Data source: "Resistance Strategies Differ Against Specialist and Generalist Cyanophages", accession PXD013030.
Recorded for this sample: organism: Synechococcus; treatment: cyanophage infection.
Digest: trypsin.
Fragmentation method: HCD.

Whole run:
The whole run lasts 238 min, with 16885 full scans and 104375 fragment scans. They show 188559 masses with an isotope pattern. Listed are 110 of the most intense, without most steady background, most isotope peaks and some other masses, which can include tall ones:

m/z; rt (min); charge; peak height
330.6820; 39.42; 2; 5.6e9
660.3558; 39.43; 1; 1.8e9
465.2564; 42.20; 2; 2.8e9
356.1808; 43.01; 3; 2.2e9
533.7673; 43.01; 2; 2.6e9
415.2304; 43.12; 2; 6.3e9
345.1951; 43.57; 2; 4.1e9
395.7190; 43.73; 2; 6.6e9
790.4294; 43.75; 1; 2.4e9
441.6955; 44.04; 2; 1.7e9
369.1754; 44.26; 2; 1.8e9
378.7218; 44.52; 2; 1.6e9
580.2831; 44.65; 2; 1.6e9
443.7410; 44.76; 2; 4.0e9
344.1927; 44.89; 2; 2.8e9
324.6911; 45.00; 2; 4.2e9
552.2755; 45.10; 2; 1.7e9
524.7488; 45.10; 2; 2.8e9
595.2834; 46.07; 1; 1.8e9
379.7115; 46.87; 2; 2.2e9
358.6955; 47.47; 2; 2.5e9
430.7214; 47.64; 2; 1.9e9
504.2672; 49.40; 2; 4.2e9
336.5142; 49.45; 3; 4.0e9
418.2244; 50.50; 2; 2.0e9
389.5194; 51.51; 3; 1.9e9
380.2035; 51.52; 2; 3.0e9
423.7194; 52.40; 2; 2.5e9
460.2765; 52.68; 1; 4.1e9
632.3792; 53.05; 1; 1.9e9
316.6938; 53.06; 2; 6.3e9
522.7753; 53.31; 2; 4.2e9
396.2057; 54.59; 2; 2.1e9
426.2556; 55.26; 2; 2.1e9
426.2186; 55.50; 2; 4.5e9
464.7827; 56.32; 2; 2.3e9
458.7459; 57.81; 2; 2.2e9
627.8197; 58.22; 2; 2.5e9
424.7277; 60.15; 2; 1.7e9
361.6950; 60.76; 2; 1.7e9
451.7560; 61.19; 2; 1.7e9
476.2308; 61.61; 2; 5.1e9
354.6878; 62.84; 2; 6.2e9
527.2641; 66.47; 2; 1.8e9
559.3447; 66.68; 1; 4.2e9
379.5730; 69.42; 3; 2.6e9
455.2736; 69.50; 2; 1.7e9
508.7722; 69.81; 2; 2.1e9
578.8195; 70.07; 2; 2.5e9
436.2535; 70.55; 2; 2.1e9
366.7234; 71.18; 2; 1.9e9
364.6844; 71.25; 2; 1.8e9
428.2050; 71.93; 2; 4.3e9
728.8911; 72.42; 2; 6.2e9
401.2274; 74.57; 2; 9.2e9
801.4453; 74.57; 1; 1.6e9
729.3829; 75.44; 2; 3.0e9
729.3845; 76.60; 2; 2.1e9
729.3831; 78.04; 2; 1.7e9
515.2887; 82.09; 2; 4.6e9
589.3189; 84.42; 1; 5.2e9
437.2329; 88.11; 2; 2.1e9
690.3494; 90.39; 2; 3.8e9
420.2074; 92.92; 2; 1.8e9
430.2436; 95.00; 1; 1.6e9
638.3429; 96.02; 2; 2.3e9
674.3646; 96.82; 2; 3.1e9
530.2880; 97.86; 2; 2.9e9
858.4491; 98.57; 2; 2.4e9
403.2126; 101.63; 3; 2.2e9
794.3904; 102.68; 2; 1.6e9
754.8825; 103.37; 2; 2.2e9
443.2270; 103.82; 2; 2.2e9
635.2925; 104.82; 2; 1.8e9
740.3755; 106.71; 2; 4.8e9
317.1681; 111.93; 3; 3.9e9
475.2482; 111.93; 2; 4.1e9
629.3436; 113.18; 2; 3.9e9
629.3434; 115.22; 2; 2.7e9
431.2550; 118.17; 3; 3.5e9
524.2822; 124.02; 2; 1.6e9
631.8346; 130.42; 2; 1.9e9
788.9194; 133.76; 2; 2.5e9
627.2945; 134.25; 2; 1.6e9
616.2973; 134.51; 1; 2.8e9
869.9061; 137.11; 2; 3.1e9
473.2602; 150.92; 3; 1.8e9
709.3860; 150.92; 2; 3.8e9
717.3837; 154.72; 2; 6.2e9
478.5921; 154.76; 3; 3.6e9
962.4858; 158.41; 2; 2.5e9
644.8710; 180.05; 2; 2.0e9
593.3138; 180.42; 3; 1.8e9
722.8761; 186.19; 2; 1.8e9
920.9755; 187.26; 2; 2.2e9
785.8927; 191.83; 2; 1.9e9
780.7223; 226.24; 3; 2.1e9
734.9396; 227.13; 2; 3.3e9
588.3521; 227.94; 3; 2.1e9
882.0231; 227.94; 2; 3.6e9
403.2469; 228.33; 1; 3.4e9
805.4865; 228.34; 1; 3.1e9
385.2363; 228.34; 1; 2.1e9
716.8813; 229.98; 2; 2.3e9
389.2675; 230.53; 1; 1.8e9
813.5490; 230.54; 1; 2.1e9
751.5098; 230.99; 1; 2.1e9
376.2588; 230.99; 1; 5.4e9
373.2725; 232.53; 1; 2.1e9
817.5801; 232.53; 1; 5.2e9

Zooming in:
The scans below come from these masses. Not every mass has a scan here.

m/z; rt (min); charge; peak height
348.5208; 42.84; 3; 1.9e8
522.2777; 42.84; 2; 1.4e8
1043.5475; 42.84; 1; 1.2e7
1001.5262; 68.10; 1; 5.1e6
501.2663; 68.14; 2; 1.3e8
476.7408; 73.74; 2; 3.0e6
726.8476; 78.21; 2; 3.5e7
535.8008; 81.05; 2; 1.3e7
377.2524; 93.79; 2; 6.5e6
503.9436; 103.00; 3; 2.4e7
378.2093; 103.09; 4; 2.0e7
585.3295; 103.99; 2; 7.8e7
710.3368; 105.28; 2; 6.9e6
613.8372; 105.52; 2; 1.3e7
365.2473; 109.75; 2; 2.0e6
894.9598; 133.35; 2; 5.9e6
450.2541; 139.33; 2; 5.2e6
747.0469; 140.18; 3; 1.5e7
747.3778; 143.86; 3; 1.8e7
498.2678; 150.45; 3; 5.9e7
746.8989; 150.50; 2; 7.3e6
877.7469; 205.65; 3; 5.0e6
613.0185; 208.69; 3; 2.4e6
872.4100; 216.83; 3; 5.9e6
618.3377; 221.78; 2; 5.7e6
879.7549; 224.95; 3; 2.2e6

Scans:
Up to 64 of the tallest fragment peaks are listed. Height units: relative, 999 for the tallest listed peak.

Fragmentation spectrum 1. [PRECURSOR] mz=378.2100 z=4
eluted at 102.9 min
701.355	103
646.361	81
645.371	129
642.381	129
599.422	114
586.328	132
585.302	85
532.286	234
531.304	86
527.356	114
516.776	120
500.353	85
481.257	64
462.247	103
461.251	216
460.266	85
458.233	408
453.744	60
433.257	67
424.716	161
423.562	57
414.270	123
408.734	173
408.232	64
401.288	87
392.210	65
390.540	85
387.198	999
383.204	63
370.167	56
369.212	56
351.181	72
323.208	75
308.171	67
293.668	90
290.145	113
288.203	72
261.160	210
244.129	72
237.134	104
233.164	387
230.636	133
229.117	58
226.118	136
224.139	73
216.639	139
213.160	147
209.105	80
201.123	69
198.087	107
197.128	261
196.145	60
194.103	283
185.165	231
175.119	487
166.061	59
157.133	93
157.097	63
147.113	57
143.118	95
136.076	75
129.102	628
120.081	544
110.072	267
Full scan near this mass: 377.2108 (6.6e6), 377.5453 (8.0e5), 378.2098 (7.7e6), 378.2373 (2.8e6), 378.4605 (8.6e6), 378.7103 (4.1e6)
Best candidate: QLVHALFDKAPDR
Match confidence: very high
Annotated peaks: 175.12 = y1, 290.15 = y2, 387.20 = y3, 194.10 = y3^2, 458.23 = y4, 586.33 = y5, 293.67 = y5^2, 701.36 = y6, 351.18 = y6^2, 424.72 = y7^2, 481.26 = y8^2, 516.78 = y9^2, 585.30 = y10^2, 390.54 = y10^3, 423.56 = y11^3, 370.17 = y3-NH3, 224.14 = b2-H2O, 323.21 = b3-H2O, 460.27 = b4-H2O, 230.64 = b4-H2O^2, 531.30 = b5-H2O, 532.29 = b5-NH3, 645.37 = b6-NH3, 453.74 = b8-H2O^2, 185.17 = int(LV-CO), 213.16 = int(LV), 233.16 = int(LF-CO), 237.13 = int(VH), 244.13 = int(DK), 261.16 = int(LF), 308.17 = int(VHA), 110.07 = imm. H, 120.08 = imm. F

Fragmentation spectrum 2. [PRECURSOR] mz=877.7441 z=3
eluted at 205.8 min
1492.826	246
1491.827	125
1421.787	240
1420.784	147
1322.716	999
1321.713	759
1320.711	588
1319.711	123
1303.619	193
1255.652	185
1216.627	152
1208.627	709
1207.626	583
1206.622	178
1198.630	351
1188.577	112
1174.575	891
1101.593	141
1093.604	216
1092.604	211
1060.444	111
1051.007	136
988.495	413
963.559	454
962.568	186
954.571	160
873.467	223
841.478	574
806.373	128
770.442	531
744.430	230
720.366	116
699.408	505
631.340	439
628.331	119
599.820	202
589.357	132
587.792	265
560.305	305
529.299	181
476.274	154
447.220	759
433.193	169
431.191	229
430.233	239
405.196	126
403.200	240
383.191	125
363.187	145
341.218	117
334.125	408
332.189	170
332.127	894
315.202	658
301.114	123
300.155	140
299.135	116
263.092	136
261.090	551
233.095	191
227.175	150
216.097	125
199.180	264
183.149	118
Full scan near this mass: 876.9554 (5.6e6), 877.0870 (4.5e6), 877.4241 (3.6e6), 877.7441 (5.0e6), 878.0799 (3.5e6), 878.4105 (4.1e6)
Best candidate: TM(ox)C(cam)TFLGASTQLEPEDLDLSMVR at M+1
Match confidence: low
Annotated peaks: 720.37 = y6, 1174.58 = y10, 587.79 = y10^2, 1303.62 = y11

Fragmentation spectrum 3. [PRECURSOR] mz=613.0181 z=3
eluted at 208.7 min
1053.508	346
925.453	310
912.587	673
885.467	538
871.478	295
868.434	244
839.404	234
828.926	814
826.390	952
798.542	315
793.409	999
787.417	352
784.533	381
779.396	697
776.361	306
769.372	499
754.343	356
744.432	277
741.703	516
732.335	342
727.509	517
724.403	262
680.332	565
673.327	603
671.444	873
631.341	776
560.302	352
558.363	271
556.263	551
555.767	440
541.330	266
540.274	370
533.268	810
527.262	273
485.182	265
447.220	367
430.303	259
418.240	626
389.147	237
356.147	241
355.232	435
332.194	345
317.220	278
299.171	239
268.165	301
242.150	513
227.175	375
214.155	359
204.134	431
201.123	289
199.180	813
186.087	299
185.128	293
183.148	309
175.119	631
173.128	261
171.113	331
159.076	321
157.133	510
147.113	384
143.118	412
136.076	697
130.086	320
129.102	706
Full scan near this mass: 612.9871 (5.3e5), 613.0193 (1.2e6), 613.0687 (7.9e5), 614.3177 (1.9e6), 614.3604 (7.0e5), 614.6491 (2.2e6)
Best candidate: no peptide assigned

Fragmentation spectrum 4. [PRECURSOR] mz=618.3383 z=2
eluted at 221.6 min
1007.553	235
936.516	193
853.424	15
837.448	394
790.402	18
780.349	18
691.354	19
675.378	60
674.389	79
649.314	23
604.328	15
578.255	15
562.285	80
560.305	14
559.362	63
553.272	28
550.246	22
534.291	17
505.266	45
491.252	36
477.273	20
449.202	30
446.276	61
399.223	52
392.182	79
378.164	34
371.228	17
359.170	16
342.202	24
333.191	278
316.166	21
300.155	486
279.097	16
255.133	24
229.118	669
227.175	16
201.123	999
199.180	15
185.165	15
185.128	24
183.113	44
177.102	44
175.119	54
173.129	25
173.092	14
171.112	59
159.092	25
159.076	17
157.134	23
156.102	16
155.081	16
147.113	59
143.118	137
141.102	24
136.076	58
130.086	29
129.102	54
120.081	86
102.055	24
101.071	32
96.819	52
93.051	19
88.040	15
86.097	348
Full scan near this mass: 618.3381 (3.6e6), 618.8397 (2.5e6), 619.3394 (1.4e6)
Best candidate: DLAVYDLIWK
Match confidence: very high
Annotated peaks: 147.11 = y1, 333.19 = y2, 446.28 = y3, 559.36 = y4, 674.39 = y5, 837.45 = y6, 936.52 = y7, 1007.55 = y8, 229.12 = b2, 300.16 = b3, 399.22 = b4, 562.29 = b5, 790.40 = b7, 129.10 = y1-H2O, 130.09 = y1-NH3, 316.17 = y2-NH3, 88.04 = a1, 201.12 = a2, 371.23 = a4, 534.29 = a5, 143.12 = int(AV-CO), 157.13 = int(LA-CO), 171.11 = int(AV), 185.13 = int(LA), 199.18 = int(LI-CO), 227.18 = int(LI), 279.10 = int(YD), 342.20 = int(DLI), 378.16 = int(VYD), 392.18 = int(YDL), 449.20 = int(AVYD), 491.25 = int(VYDL), 505.27 = int(YDLI), 86.10 = imm. L/I, 136.08 = imm. Y, 159.09 = imm. W

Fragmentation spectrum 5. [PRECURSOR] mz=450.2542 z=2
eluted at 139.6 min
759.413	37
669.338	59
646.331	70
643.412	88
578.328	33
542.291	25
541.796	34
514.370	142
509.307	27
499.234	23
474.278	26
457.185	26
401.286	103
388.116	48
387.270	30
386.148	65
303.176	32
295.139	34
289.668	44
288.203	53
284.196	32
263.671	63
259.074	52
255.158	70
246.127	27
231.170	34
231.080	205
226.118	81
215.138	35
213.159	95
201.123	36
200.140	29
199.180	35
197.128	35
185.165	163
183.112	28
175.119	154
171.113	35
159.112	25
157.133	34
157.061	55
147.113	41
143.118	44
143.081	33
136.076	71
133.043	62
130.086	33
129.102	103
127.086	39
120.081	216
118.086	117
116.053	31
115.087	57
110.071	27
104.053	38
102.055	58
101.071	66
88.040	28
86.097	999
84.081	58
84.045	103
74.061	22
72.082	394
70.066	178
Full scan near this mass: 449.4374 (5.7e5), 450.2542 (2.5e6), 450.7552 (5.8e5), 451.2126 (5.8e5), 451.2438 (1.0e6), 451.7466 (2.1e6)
Best candidate: VIAPQC(cam)LV
Match confidence: low
Annotated peaks: 118.09 = y1, 231.17 = y2, 213.16 = b2, 284.20 = b3, 509.31 = b5, 669.34 = b6, 185.17 = a2, 226.12 = int(PQ), 386.15 = int(PQC(cam)), 457.19 = int(APQC(cam)), 499.23 = int(PQC(cam)L), 70.07 = imm. P, 72.08 = imm. V, 84.05 = imm. Q-NH3, 86.10 = imm. L/I, 101.07 = imm. Q, 133.04 = imm. C(cam)

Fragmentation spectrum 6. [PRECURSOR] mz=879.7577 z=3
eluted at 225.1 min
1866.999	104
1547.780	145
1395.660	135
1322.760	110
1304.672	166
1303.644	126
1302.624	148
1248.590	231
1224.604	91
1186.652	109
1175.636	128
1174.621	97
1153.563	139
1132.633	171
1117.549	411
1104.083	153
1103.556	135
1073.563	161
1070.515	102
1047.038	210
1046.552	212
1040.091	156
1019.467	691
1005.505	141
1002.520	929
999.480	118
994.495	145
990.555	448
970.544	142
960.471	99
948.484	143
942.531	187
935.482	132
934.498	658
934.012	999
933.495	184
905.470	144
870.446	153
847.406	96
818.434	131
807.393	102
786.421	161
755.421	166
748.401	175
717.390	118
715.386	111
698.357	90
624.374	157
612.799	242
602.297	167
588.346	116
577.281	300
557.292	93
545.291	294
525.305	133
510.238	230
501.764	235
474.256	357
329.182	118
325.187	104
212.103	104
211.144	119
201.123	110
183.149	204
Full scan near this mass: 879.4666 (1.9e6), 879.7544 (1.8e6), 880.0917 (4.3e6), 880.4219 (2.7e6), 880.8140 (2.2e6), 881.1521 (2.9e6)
Best candidate: NPTVLVMDEATAFMDPSTEATLQR
Match confidence: very high
Annotated peaks: 588.35 = y5, 717.39 = y6, 818.43 = y7, 905.47 = y8, 1002.52 = y9, 501.76 = y9^2, 1117.55 = y10, 1248.59 = y11, 1395.66 = y12, 212.10 = b2, 525.31 = b5, 624.37 = b6, 755.42 = b7, 870.45 = b8, 999.48 = b9, 1070.52 = b10, 1153.56 = b11-H2O, 1224.60 = b12-H2O
Another precursor seems to contribute: SEMLLLMGQLGIPTEK (2+, m/z 880.47): 474.26 = y4, 942.53 = y9, 1073.56 = y10, 1186.65 = y11

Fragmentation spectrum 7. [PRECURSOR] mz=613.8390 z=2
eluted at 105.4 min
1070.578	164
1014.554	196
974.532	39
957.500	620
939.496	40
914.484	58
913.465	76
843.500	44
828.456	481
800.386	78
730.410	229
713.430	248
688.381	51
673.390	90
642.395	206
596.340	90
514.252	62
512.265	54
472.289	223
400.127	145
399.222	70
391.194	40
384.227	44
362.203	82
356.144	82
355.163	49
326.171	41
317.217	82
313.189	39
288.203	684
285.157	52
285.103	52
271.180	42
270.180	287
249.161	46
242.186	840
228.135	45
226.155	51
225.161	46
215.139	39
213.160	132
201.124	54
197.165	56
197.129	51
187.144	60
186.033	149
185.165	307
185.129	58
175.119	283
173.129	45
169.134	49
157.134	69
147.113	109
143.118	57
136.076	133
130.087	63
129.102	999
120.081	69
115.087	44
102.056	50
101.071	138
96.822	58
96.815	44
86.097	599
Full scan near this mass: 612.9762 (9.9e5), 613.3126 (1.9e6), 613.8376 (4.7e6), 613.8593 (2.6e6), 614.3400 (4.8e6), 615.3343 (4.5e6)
Best candidate: (cam)-VLEDAGLPVTR
Match confidence: moderate
Annotated peaks: 175.12 = y1, 472.29 = y4, 642.40 = y6, 713.43 = y7, 828.46 = y8, 957.50 = y9, 1070.58 = y10, 270.18 = b2, 399.22 = b3, 514.25 = b4, 313.19 = y6-NH3^2, 939.50 = y9-H2O, 129.10 = a1, 242.19 = a2, 169.13 = int(PV-CO), 173.13 = int(VT-CO), 197.13 = int(PV), 201.12 = int(VT), 86.10 = imm. L/I, 102.06 = imm. E

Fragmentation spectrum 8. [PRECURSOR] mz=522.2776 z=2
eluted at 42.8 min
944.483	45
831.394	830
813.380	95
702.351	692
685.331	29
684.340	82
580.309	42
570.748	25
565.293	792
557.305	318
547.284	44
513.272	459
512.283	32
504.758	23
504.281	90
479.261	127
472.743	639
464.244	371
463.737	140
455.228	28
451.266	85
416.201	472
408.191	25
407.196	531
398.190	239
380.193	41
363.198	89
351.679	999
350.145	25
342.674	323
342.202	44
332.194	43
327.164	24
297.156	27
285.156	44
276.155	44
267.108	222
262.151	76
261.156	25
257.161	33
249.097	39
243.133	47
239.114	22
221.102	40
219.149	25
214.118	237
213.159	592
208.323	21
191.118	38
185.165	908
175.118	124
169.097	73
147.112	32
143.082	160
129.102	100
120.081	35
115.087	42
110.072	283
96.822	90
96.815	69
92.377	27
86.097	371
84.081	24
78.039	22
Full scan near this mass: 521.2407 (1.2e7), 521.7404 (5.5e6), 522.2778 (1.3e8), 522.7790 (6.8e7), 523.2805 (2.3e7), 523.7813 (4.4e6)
Best candidate: VLEHTTTSR
Match confidence: very high
Annotated peaks: 175.12 = y1, 262.15 = y2, 363.20 = y3, 464.24 = y4, 565.29 = y5, 702.35 = y6, 351.68 = y6^2, 831.39 = y7, 416.20 = y7^2, 944.48 = y8, 472.74 = y8^2, 213.16 = b2, 342.20 = b3, 479.26 = b4, 580.31 = b5, 547.28 = y5-H2O, 684.34 = y6-H2O, 685.33 = y6-NH3, 342.67 = y6-H2O^2, 813.38 = y7-H2O, 407.20 = y7-H2O^2, 463.74 = y8-H2O^2, 185.17 = a2, 451.27 = a4, 513.27 = precursor-H2O^2, 221.10 = int(HT-H2O), 239.11 = int(HT), 243.13 = int(LE), 249.10 = int(EH-H2O), 267.11 = int(EH), 380.19 = int(LEH), 86.10 = imm. L/I, 110.07 = imm. H

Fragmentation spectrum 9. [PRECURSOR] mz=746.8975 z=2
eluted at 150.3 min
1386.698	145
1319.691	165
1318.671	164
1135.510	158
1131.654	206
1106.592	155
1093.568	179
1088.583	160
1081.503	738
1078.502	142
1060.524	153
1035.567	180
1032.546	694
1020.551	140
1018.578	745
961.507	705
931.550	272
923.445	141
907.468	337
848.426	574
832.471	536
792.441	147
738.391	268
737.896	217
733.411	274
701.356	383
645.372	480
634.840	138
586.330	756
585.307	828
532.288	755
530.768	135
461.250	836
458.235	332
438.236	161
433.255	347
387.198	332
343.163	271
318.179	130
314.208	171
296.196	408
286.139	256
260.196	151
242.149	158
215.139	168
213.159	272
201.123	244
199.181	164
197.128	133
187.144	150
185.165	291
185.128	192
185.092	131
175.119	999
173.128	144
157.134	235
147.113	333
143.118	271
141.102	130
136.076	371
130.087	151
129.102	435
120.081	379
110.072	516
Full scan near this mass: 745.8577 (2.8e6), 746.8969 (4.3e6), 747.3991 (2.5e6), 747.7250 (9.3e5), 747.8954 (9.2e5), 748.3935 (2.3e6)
Against scan 1, the neutral mass is about 17.03 Da lighter. Shared peaks include that scan's y1, y3, y4, y5, y6 and y10^2.
Best candidate: (pyro)-QLVHALFDKAPDR
Match confidence: very high
Annotated peaks: 175.12 = y1, 387.20 = y3, 458.24 = y4, 586.33 = y5, 701.36 = y6, 848.43 = y7, 961.51 = y8, 1032.55 = y9, 585.31 = y10^2, 634.84 = y11^2, 461.25 = b4, 532.29 = b5, 645.37 = b6, 792.44 = b7, 907.47 = b8, 1035.57 = b9, 1106.59 = b10, 1318.67 = b12, 1088.58 = b10-H2O, 197.13 = a2, 296.20 = a3, 433.26 = a4, 737.90 = precursor-H2O^2, 738.39 = precursor-NH3^2, 157.13 = int(AL-CO), 185.13 = int(AL), 185.17 = int(LV-CO), 213.16 = int(LV), 110.07 = imm. H, 120.08 = imm. F

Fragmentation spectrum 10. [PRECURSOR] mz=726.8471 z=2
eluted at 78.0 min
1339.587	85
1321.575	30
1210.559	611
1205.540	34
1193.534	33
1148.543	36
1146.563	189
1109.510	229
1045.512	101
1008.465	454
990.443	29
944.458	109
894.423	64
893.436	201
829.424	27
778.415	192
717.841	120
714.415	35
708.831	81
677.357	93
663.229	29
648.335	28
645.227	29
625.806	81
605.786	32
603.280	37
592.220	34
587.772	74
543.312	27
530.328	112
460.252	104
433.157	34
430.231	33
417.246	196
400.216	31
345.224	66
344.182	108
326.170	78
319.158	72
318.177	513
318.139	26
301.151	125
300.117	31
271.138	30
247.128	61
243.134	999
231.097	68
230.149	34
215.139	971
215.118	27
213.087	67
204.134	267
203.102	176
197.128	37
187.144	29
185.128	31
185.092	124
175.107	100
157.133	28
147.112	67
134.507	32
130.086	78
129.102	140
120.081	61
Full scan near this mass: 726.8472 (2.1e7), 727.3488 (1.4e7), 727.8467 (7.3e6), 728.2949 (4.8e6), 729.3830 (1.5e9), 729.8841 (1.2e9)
Best candidate: IETTDDTM(ox)LVNGK
Match confidence: very high
Annotated peaks: 147.11 = y1, 204.13 = y2, 318.18 = y3, 417.25 = y4, 530.33 = y5, 677.36 = y6, 778.42 = y7, 893.44 = y8, 1008.47 = y9, 1109.51 = y10, 1210.56 = y11, 605.79 = y11^2, 1339.59 = y12, 243.13 = b2, 344.18 = b3, 129.10 = y1-H2O, 130.09 = y1-NH3, 301.15 = y3-NH3, 400.22 = y4-NH3, 714.42 = y7-CH4SO, 990.44 = y9-H2O, 1045.51 = y10-CH4SO, 1146.56 = y11-CH4SO, 1193.53 = y11-NH3, 1321.58 = y12-H2O, 326.17 = b3-H2O, 215.14 = a2, 717.84 = precursor-H2O^2, 175.11 = int(TT-CO), 185.09 = int(TT-H2O), 203.10 = int(TT), 213.09 = int(ET-H2O), 231.10 = int(ET), 271.14 = int(VNG), 433.16 = int(TTDD)

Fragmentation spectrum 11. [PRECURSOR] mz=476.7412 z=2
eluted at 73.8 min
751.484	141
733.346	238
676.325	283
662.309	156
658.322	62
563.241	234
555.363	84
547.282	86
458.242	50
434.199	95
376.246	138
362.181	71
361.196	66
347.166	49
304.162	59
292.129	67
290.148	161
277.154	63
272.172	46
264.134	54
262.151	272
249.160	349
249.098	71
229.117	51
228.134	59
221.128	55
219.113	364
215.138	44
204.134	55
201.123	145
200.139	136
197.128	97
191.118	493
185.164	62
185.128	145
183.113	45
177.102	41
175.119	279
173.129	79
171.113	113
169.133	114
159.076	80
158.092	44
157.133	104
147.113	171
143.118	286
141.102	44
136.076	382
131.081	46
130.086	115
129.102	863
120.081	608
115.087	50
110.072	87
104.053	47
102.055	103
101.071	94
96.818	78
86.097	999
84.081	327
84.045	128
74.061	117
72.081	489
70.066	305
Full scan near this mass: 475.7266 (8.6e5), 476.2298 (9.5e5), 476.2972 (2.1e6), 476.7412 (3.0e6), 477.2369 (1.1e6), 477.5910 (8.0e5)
Best candidate: YIESLGDR
Match confidence: very high
Annotated peaks: 175.12 = y1, 290.15 = y2, 347.17 = y3, 547.28 = y5, 676.33 = y6, 277.15 = b2, 158.09 = y1-NH3, 249.16 = a2, 84.05 = imm. E-H2O, 86.10 = imm. L/I, 102.06 = imm. E, 136.08 = imm. Y

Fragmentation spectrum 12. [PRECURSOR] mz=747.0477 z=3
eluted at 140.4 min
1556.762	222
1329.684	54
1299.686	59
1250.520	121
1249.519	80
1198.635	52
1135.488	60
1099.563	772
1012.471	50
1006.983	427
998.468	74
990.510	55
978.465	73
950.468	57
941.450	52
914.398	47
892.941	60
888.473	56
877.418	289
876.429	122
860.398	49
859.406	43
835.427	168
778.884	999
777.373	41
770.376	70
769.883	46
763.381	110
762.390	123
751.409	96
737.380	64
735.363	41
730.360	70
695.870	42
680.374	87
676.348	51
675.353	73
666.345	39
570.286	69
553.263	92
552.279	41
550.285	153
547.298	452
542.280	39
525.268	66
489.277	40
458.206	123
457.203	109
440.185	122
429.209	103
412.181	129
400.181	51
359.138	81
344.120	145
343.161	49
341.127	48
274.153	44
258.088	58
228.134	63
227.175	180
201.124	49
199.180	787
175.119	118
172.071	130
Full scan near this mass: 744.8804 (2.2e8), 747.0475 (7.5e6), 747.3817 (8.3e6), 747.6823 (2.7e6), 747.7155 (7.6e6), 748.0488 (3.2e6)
Best candidate: LIGGNDLPC(cam)TVPNHASALYAR
Match confidence: very high
Annotated peaks: 175.12 = y1, 680.37 = y6, 751.41 = y7, 888.47 = y8, 1099.56 = y10, 550.29 = y10^2, 1198.64 = y11, 1299.69 = y12, 730.36 = y13^2, 1556.76 = y14, 778.88 = y14^2, 835.43 = y15^2, 892.94 = y16^2, 978.47 = y18^2, 1006.98 = y19^2, 227.18 = b2, 570.29 = b6, 769.88 = y14-H2O^2, 770.38 = y14-NH3^2, 941.45 = y17-NH3^2, 998.47 = y19-NH3^2, 552.28 = b6-H2O, 553.26 = b6-NH3, 666.35 = b7-NH3, 199.18 = a2, 172.07 = int(GN), 201.12 = int(TV), 228.13 = int(IGG), 258.09 = int(PC(cam)), 341.13 = int(PC(cam)T-H2O), 343.16 = int(NDL), 344.12 = int(GGND), 359.14 = int(PC(cam)T), 400.18 = int(GNDL), 458.21 = int(PC(cam)TV)

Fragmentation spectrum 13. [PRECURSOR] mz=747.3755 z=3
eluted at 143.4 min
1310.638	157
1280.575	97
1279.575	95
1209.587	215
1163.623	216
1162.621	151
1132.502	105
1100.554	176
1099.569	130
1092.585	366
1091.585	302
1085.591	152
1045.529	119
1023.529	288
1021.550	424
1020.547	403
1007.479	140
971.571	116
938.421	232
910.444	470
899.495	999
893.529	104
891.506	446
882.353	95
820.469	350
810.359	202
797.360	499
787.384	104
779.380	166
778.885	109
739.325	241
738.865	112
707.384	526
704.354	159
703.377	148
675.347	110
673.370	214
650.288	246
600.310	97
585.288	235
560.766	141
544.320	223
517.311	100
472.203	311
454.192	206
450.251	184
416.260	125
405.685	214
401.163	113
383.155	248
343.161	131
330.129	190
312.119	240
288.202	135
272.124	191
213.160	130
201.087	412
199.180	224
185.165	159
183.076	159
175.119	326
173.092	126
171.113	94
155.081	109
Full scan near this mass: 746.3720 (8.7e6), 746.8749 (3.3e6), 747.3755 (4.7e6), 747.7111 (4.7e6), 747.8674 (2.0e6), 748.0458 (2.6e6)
Best candidate: LIGGNDLPC(cam)TVPN(deam)HASALYAR
Match confidence: low
Annotated peaks: 175.12 = y1, 1100.55 = y10, 600.31 = y11^2, 779.38 = y14^2, 1007.48 = y19^2, 199.18 = a2

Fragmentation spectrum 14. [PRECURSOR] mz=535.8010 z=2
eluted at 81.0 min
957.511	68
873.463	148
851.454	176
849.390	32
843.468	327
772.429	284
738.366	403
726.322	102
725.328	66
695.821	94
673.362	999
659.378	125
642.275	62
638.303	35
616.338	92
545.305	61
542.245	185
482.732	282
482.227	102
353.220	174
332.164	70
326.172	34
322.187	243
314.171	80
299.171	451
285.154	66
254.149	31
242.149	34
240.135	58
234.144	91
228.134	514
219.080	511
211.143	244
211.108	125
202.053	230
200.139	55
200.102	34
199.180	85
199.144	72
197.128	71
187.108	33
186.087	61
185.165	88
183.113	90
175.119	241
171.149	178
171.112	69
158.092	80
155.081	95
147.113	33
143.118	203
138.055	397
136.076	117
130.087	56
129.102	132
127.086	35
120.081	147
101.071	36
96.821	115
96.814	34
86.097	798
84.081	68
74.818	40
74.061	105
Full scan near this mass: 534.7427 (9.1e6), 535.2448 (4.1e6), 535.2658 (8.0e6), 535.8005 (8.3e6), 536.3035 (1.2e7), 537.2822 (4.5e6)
Best candidate: LNAVGAQLER
Match confidence: very high
Annotated peaks: 175.12 = y1, 545.31 = y4, 616.34 = y5, 673.36 = y6, 772.43 = y7, 843.47 = y8, 957.51 = y9, 228.13 = b2, 299.17 = b3, 158.09 = y1-NH3, 211.11 = b2-NH3, 200.14 = a2, 143.12 = int(AV-CO), 171.11 = int(AV), 186.09 = int(NA), 200.10 = int(AQ), 242.15 = int(QL), 285.15 = int(NAV), 86.10 = imm. L/I, 101.07 = imm. Q

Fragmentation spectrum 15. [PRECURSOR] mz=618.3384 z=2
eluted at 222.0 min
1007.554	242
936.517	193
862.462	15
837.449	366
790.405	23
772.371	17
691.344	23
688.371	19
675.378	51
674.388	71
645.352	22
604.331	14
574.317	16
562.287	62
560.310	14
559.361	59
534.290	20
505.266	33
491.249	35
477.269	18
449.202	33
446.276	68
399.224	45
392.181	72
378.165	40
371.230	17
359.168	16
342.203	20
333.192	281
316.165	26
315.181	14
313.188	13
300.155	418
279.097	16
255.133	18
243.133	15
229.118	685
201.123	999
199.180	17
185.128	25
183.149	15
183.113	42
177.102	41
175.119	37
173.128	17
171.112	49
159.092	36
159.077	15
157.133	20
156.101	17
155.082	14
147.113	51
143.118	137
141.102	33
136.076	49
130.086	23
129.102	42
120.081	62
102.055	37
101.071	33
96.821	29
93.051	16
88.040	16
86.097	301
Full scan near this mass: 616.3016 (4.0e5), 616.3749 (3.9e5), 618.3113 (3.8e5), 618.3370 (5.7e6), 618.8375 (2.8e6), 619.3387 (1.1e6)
Same precursor as scan 4 and at about the same time. The peaks in common include that scan's y1, y2, y3, y4, y5, y6, y7 and y8.
Best candidate: DLAVYDLIWK
Match confidence: very high
Annotated peaks: 147.11 = y1, 333.19 = y2, 446.28 = y3, 559.36 = y4, 674.39 = y5, 837.45 = y6, 936.52 = y7, 1007.55 = y8, 229.12 = b2, 300.16 = b3, 399.22 = b4, 562.29 = b5, 790.41 = b7, 129.10 = y1-H2O, 130.09 = y1-NH3, 315.18 = y2-H2O, 316.17 = y2-NH3, 88.04 = a1, 201.12 = a2, 371.23 = a4, 534.29 = a5, 143.12 = int(AV-CO), 157.13 = int(LA-CO), 171.11 = int(AV), 185.13 = int(LA), 279.10 = int(YD), 342.20 = int(DLI), 378.17 = int(VYD), 392.18 = int(YDL), 449.20 = int(AVYD), 491.25 = int(VYDL), 505.27 = int(YDLI), 86.10 = imm. L/I, 136.08 = imm. Y, 159.09 = imm. W

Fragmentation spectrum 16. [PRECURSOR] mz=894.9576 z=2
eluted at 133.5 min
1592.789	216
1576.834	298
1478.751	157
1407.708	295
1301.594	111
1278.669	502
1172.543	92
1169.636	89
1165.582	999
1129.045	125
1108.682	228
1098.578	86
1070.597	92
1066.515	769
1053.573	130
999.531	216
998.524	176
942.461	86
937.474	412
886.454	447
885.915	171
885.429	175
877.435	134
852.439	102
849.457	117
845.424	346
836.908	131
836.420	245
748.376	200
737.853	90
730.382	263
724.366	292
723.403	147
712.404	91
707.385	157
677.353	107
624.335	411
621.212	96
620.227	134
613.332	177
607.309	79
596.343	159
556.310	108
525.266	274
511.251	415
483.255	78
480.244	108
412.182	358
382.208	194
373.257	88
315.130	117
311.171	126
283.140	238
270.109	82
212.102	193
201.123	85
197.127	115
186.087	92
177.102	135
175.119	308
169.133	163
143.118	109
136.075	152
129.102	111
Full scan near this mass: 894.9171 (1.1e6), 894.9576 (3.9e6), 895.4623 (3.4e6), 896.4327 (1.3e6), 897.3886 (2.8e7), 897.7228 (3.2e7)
Best candidate: VPNAEIVETENGYVVR
Match confidence: very high
Annotated peaks: 175.12 = y1, 373.26 = y3, 707.39 = y6, 836.42 = y7, 937.47 = y8, 1066.52 = y9, 1165.58 = y10, 1278.67 = y11, 1407.71 = y12, 1478.75 = y13, 1592.79 = y14, 845.42 = y15^2, 197.13 = b2, 311.17 = b3, 382.21 = b4, 511.25 = b5, 624.34 = b6, 723.40 = b7, 852.44 = b8, 836.91 = y15-NH3^2, 607.31 = b6-NH3, 169.13 = a2, 483.26 = a5, 596.34 = a6, 886.45 = precursor-NH3^2, 186.09 = int(NA), 212.10 = int(PN), 283.14 = int(PNA), 315.13 = int(NAE), 412.18 = int(PNAE), 525.27 = int(PNAEI), 136.08 = imm. Y

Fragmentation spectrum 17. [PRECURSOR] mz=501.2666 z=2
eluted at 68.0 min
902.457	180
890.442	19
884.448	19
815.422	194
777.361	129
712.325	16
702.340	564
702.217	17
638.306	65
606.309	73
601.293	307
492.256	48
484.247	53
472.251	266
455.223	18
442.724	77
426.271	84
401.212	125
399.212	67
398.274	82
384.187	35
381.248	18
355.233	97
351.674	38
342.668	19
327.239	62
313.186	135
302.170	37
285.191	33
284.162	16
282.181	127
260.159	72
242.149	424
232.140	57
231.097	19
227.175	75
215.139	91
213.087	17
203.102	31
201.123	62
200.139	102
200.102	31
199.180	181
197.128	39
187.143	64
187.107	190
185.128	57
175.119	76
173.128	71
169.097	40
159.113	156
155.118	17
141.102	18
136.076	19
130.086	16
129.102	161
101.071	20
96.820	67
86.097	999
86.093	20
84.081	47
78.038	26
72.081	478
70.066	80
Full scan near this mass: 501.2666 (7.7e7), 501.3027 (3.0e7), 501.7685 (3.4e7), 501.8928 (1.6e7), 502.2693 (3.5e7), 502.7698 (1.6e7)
Best candidate: VSLTEAPER
Match confidence: very high
Annotated peaks: 175.12 = y1, 401.21 = y3, 472.25 = y4, 601.29 = y5, 702.34 = y6, 351.67 = y6^2, 815.42 = y7, 902.46 = y8, 187.11 = b2, 384.19 = y3-NH3, 455.22 = y4-NH3, 342.67 = y6-H2O^2, 399.21 = y7-H2O^2, 884.45 = y8-H2O, 442.72 = y8-H2O^2, 169.10 = b2-H2O, 282.18 = b3-H2O, 159.11 = a2, 492.26 = precursor-H2O^2, 173.13 = int(SL-CO), 187.14 = int(LT-CO), 197.13 = int(LT-H2O), 201.12 = int(SL), 203.10 = int(TE-CO), 213.09 = int(TE-H2O), 215.14 = int(LT), 231.10 = int(TE), 284.16 = int(SLT-H2O), 302.17 = int(SLT), 70.07 = imm. P, 72.08 = imm. V, 86.10 = imm. L/I

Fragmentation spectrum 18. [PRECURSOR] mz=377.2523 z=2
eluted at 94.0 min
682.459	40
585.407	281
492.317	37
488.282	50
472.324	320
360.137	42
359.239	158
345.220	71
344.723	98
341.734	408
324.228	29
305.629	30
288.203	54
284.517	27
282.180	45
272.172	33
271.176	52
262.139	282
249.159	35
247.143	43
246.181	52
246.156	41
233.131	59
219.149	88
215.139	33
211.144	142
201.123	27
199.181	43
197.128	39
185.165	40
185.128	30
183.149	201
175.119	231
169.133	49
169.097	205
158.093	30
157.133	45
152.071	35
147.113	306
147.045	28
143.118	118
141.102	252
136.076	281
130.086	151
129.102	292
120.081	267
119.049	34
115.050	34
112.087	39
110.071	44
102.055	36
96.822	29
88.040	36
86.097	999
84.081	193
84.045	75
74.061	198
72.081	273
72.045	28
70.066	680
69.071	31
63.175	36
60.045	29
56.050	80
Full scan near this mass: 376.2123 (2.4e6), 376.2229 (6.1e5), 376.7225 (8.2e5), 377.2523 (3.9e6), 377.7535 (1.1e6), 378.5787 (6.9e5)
Best candidate: APLLLAR
Match confidence: very high
Annotated peaks: 175.12 = y1, 246.16 = y2, 359.24 = y3, 472.32 = y4, 585.41 = y5, 682.46 = y6, 341.73 = y6^2, 169.10 = b2, 282.18 = b3, 158.09 = y1-NH3, 141.10 = a2, 157.13 = int(LA-CO), 183.15 = int(PL-CO), 185.13 = int(LA), 211.14 = int(PL), 324.23 = int(PLL), 70.07 = imm. P, 86.10 = imm. L/I, 112.09 = imm. R-NH3

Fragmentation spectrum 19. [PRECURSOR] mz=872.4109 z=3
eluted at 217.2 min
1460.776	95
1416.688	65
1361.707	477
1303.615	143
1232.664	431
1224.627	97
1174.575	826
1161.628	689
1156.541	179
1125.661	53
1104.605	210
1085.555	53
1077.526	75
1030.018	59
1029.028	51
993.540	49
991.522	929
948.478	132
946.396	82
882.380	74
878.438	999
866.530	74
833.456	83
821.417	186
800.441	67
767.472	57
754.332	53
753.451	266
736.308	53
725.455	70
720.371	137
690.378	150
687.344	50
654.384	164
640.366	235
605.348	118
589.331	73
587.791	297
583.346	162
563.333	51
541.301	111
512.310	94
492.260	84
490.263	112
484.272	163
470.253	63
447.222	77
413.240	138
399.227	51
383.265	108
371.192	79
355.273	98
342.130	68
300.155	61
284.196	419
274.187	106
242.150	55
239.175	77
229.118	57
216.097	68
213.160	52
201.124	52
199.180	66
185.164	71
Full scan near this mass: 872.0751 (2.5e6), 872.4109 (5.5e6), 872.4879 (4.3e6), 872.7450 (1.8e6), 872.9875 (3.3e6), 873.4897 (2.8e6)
Best candidate: TMC(cam)TFLGASTQLEPEDLDLSMVR at M+1
Match confidence: very high
Annotated peaks: 274.19 = y2, 492.26 = y4, 605.35 = y5, 720.37 = y6, 833.46 = y7, 948.48 = y8, 1077.53 = y9, 1174.58 = y10, 587.79 = y10^2, 1303.62 = y11, 1416.69 = y12, 754.33 = b6, 882.38 = b8, 736.31 = b6-H2O, 216.10 = int(GAS), 242.15 = int(LGA), 342.13 = int(PED), 371.19 = int(QLE)

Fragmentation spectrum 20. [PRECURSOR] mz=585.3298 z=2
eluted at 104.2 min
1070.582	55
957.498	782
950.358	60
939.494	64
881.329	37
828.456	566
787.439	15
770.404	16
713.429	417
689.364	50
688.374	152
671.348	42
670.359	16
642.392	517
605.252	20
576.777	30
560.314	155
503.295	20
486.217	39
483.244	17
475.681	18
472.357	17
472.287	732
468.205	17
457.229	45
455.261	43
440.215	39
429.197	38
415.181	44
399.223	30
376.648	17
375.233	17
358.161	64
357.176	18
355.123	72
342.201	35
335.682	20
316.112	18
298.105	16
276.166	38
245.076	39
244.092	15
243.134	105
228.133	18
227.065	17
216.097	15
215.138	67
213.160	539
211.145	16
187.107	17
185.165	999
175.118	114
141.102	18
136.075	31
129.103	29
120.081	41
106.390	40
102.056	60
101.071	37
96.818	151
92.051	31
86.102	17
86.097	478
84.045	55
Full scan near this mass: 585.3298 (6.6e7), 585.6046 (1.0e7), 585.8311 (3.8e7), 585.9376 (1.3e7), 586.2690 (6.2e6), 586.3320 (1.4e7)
Best candidate: VLEDAGLPVTR
Match confidence: very high
Annotated peaks: 175.12 = y1, 276.17 = y2, 375.23 = y3, 472.29 = y4, 642.39 = y6, 713.43 = y7, 828.46 = y8, 957.50 = y9, 1070.58 = y10, 213.16 = b2, 342.20 = b3, 457.23 = b4, 455.26 = y4-NH3, 939.49 = y9-H2O, 185.17 = a2, 211.15 = int(LP), 215.14 = int(LE-CO), 227.07 = int(ED-H2O), 243.13 = int(LE), 244.09 = int(DAG), 245.08 = int(ED), 298.11 = int(EDA-H2O), 316.11 = int(EDA), 357.18 = int(DAGL), 358.16 = int(LED), 429.20 = int(LEDA), 84.05 = imm. E-H2O, 86.10 = imm. L/I, 102.06 = imm. E
Another precursor seems to contribute: FPSASDM(ox)ESVQGSIQR (3+, m/z 585.60): 503.30 = y4, 560.31 = y5, 605.25 = b6, 688.37 = y6, 787.44 = y7, 881.33 = b8

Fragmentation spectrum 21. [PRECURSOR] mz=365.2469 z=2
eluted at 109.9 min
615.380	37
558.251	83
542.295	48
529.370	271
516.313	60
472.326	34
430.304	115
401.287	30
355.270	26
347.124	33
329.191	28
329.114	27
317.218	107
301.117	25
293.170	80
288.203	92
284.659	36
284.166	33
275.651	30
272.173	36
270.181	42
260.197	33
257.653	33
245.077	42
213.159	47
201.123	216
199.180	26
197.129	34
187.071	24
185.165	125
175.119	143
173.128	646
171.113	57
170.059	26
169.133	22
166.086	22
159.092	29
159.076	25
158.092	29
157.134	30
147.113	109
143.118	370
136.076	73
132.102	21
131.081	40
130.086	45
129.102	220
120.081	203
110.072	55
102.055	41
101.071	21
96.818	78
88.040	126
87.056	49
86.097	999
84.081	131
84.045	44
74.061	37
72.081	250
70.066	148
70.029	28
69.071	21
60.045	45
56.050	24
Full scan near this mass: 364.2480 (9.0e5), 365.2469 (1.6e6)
Best candidate: SLVLGLK
Match confidence: very high
Annotated peaks: 147.11 = y1, 260.20 = y2, 317.22 = y3, 430.30 = y4, 529.37 = y5, 201.12 = b2, 129.10 = y1-H2O, 130.09 = y1-NH3, 60.05 = a1, 173.13 = a2, 143.12 = int(LG-CO), 171.11 = int(LG), 185.17 = int(LV-CO), 213.16 = int(LV), 270.18 = int(VLG), 72.08 = imm. V, 84.08 = imm. K-NH3, 86.10 = imm. L/I

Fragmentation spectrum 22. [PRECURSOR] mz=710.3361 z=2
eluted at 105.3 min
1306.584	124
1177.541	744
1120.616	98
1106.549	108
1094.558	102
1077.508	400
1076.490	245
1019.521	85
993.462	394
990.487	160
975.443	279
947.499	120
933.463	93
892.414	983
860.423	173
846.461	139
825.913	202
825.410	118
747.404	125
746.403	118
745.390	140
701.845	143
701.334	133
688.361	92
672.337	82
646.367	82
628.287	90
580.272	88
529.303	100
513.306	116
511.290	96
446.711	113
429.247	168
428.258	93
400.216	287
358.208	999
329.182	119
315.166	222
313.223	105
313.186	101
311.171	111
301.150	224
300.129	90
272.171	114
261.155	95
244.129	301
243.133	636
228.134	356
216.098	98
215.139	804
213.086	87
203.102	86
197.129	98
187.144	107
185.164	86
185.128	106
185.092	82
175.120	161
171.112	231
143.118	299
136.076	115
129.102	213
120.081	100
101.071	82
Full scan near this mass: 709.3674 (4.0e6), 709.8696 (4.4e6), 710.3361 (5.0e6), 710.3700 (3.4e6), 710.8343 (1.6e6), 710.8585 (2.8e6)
Compared with scan 10, this peptide measures about 33.02 Da lighter. The peaks in common include scan 10's b2. Shifted by that mass: that scan's y7 to 745.39, y8 to 860.42, y9 to 975.44, y10 to 1076.49, y11 to 1177.54.
Best candidate: IETTDDTMLVN(-nh3)GK
Match confidence: moderate
Annotated peaks: 301.15 = y3, 400.22 = y4, 513.31 = y5, 745.39 = y7, 860.42 = y8, 975.44 = y9, 1076.49 = y10, 1177.54 = y11, 1306.58 = y12, 243.13 = b2, 129.10 = y1-H2O, 580.27 = y11-H2O^2, 215.14 = a2, 701.33 = precursor-H2O^2

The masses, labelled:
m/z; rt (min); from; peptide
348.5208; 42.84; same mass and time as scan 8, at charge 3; VLEHTTTSR
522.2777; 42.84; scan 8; VLEHTTTSR
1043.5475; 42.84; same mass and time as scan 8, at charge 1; VLEHTTTSR
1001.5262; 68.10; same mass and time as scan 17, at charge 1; VSLTEAPER
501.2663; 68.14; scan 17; VSLTEAPER
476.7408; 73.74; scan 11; YIESLGDR
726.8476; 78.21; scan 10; IETTDDTM(ox)LVNGK
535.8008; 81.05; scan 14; LNAVGAQLER
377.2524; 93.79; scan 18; APLLLAR
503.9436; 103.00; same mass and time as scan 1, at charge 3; QLVHALFDKAPDR
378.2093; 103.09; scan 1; QLVHALFDKAPDR
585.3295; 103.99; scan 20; VLEDAGLPVTR
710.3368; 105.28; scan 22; IETTDDTMLVN(-nh3)GK (uncertain)
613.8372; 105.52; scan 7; (cam)-VLEDAGLPVTR (uncertain)
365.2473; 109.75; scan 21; SLVLGLK
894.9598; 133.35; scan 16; VPNAEIVETENGYVVR
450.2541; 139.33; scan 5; VIAPQC(cam)LV (only a guess)
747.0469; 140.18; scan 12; LIGGNDLPC(cam)TVPNHASALYAR
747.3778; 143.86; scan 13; LIGGNDLPC(cam)TVPN(deam)HASALYAR (only a guess)
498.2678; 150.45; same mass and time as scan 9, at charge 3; (pyro)-QLVHALFDKAPDR
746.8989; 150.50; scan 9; (pyro)-QLVHALFDKAPDR
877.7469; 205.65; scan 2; TM(ox)C(cam)TFLGASTQLEPEDLDLSMVR at M+1 (uncertain)
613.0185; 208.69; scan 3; unknown
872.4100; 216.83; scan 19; TMC(cam)TFLGASTQLEPEDLDLSMVR at M+1
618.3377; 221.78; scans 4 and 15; DLAVYDLIWK
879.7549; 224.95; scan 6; NPTVLVMDEATAFMDPSTEATLQR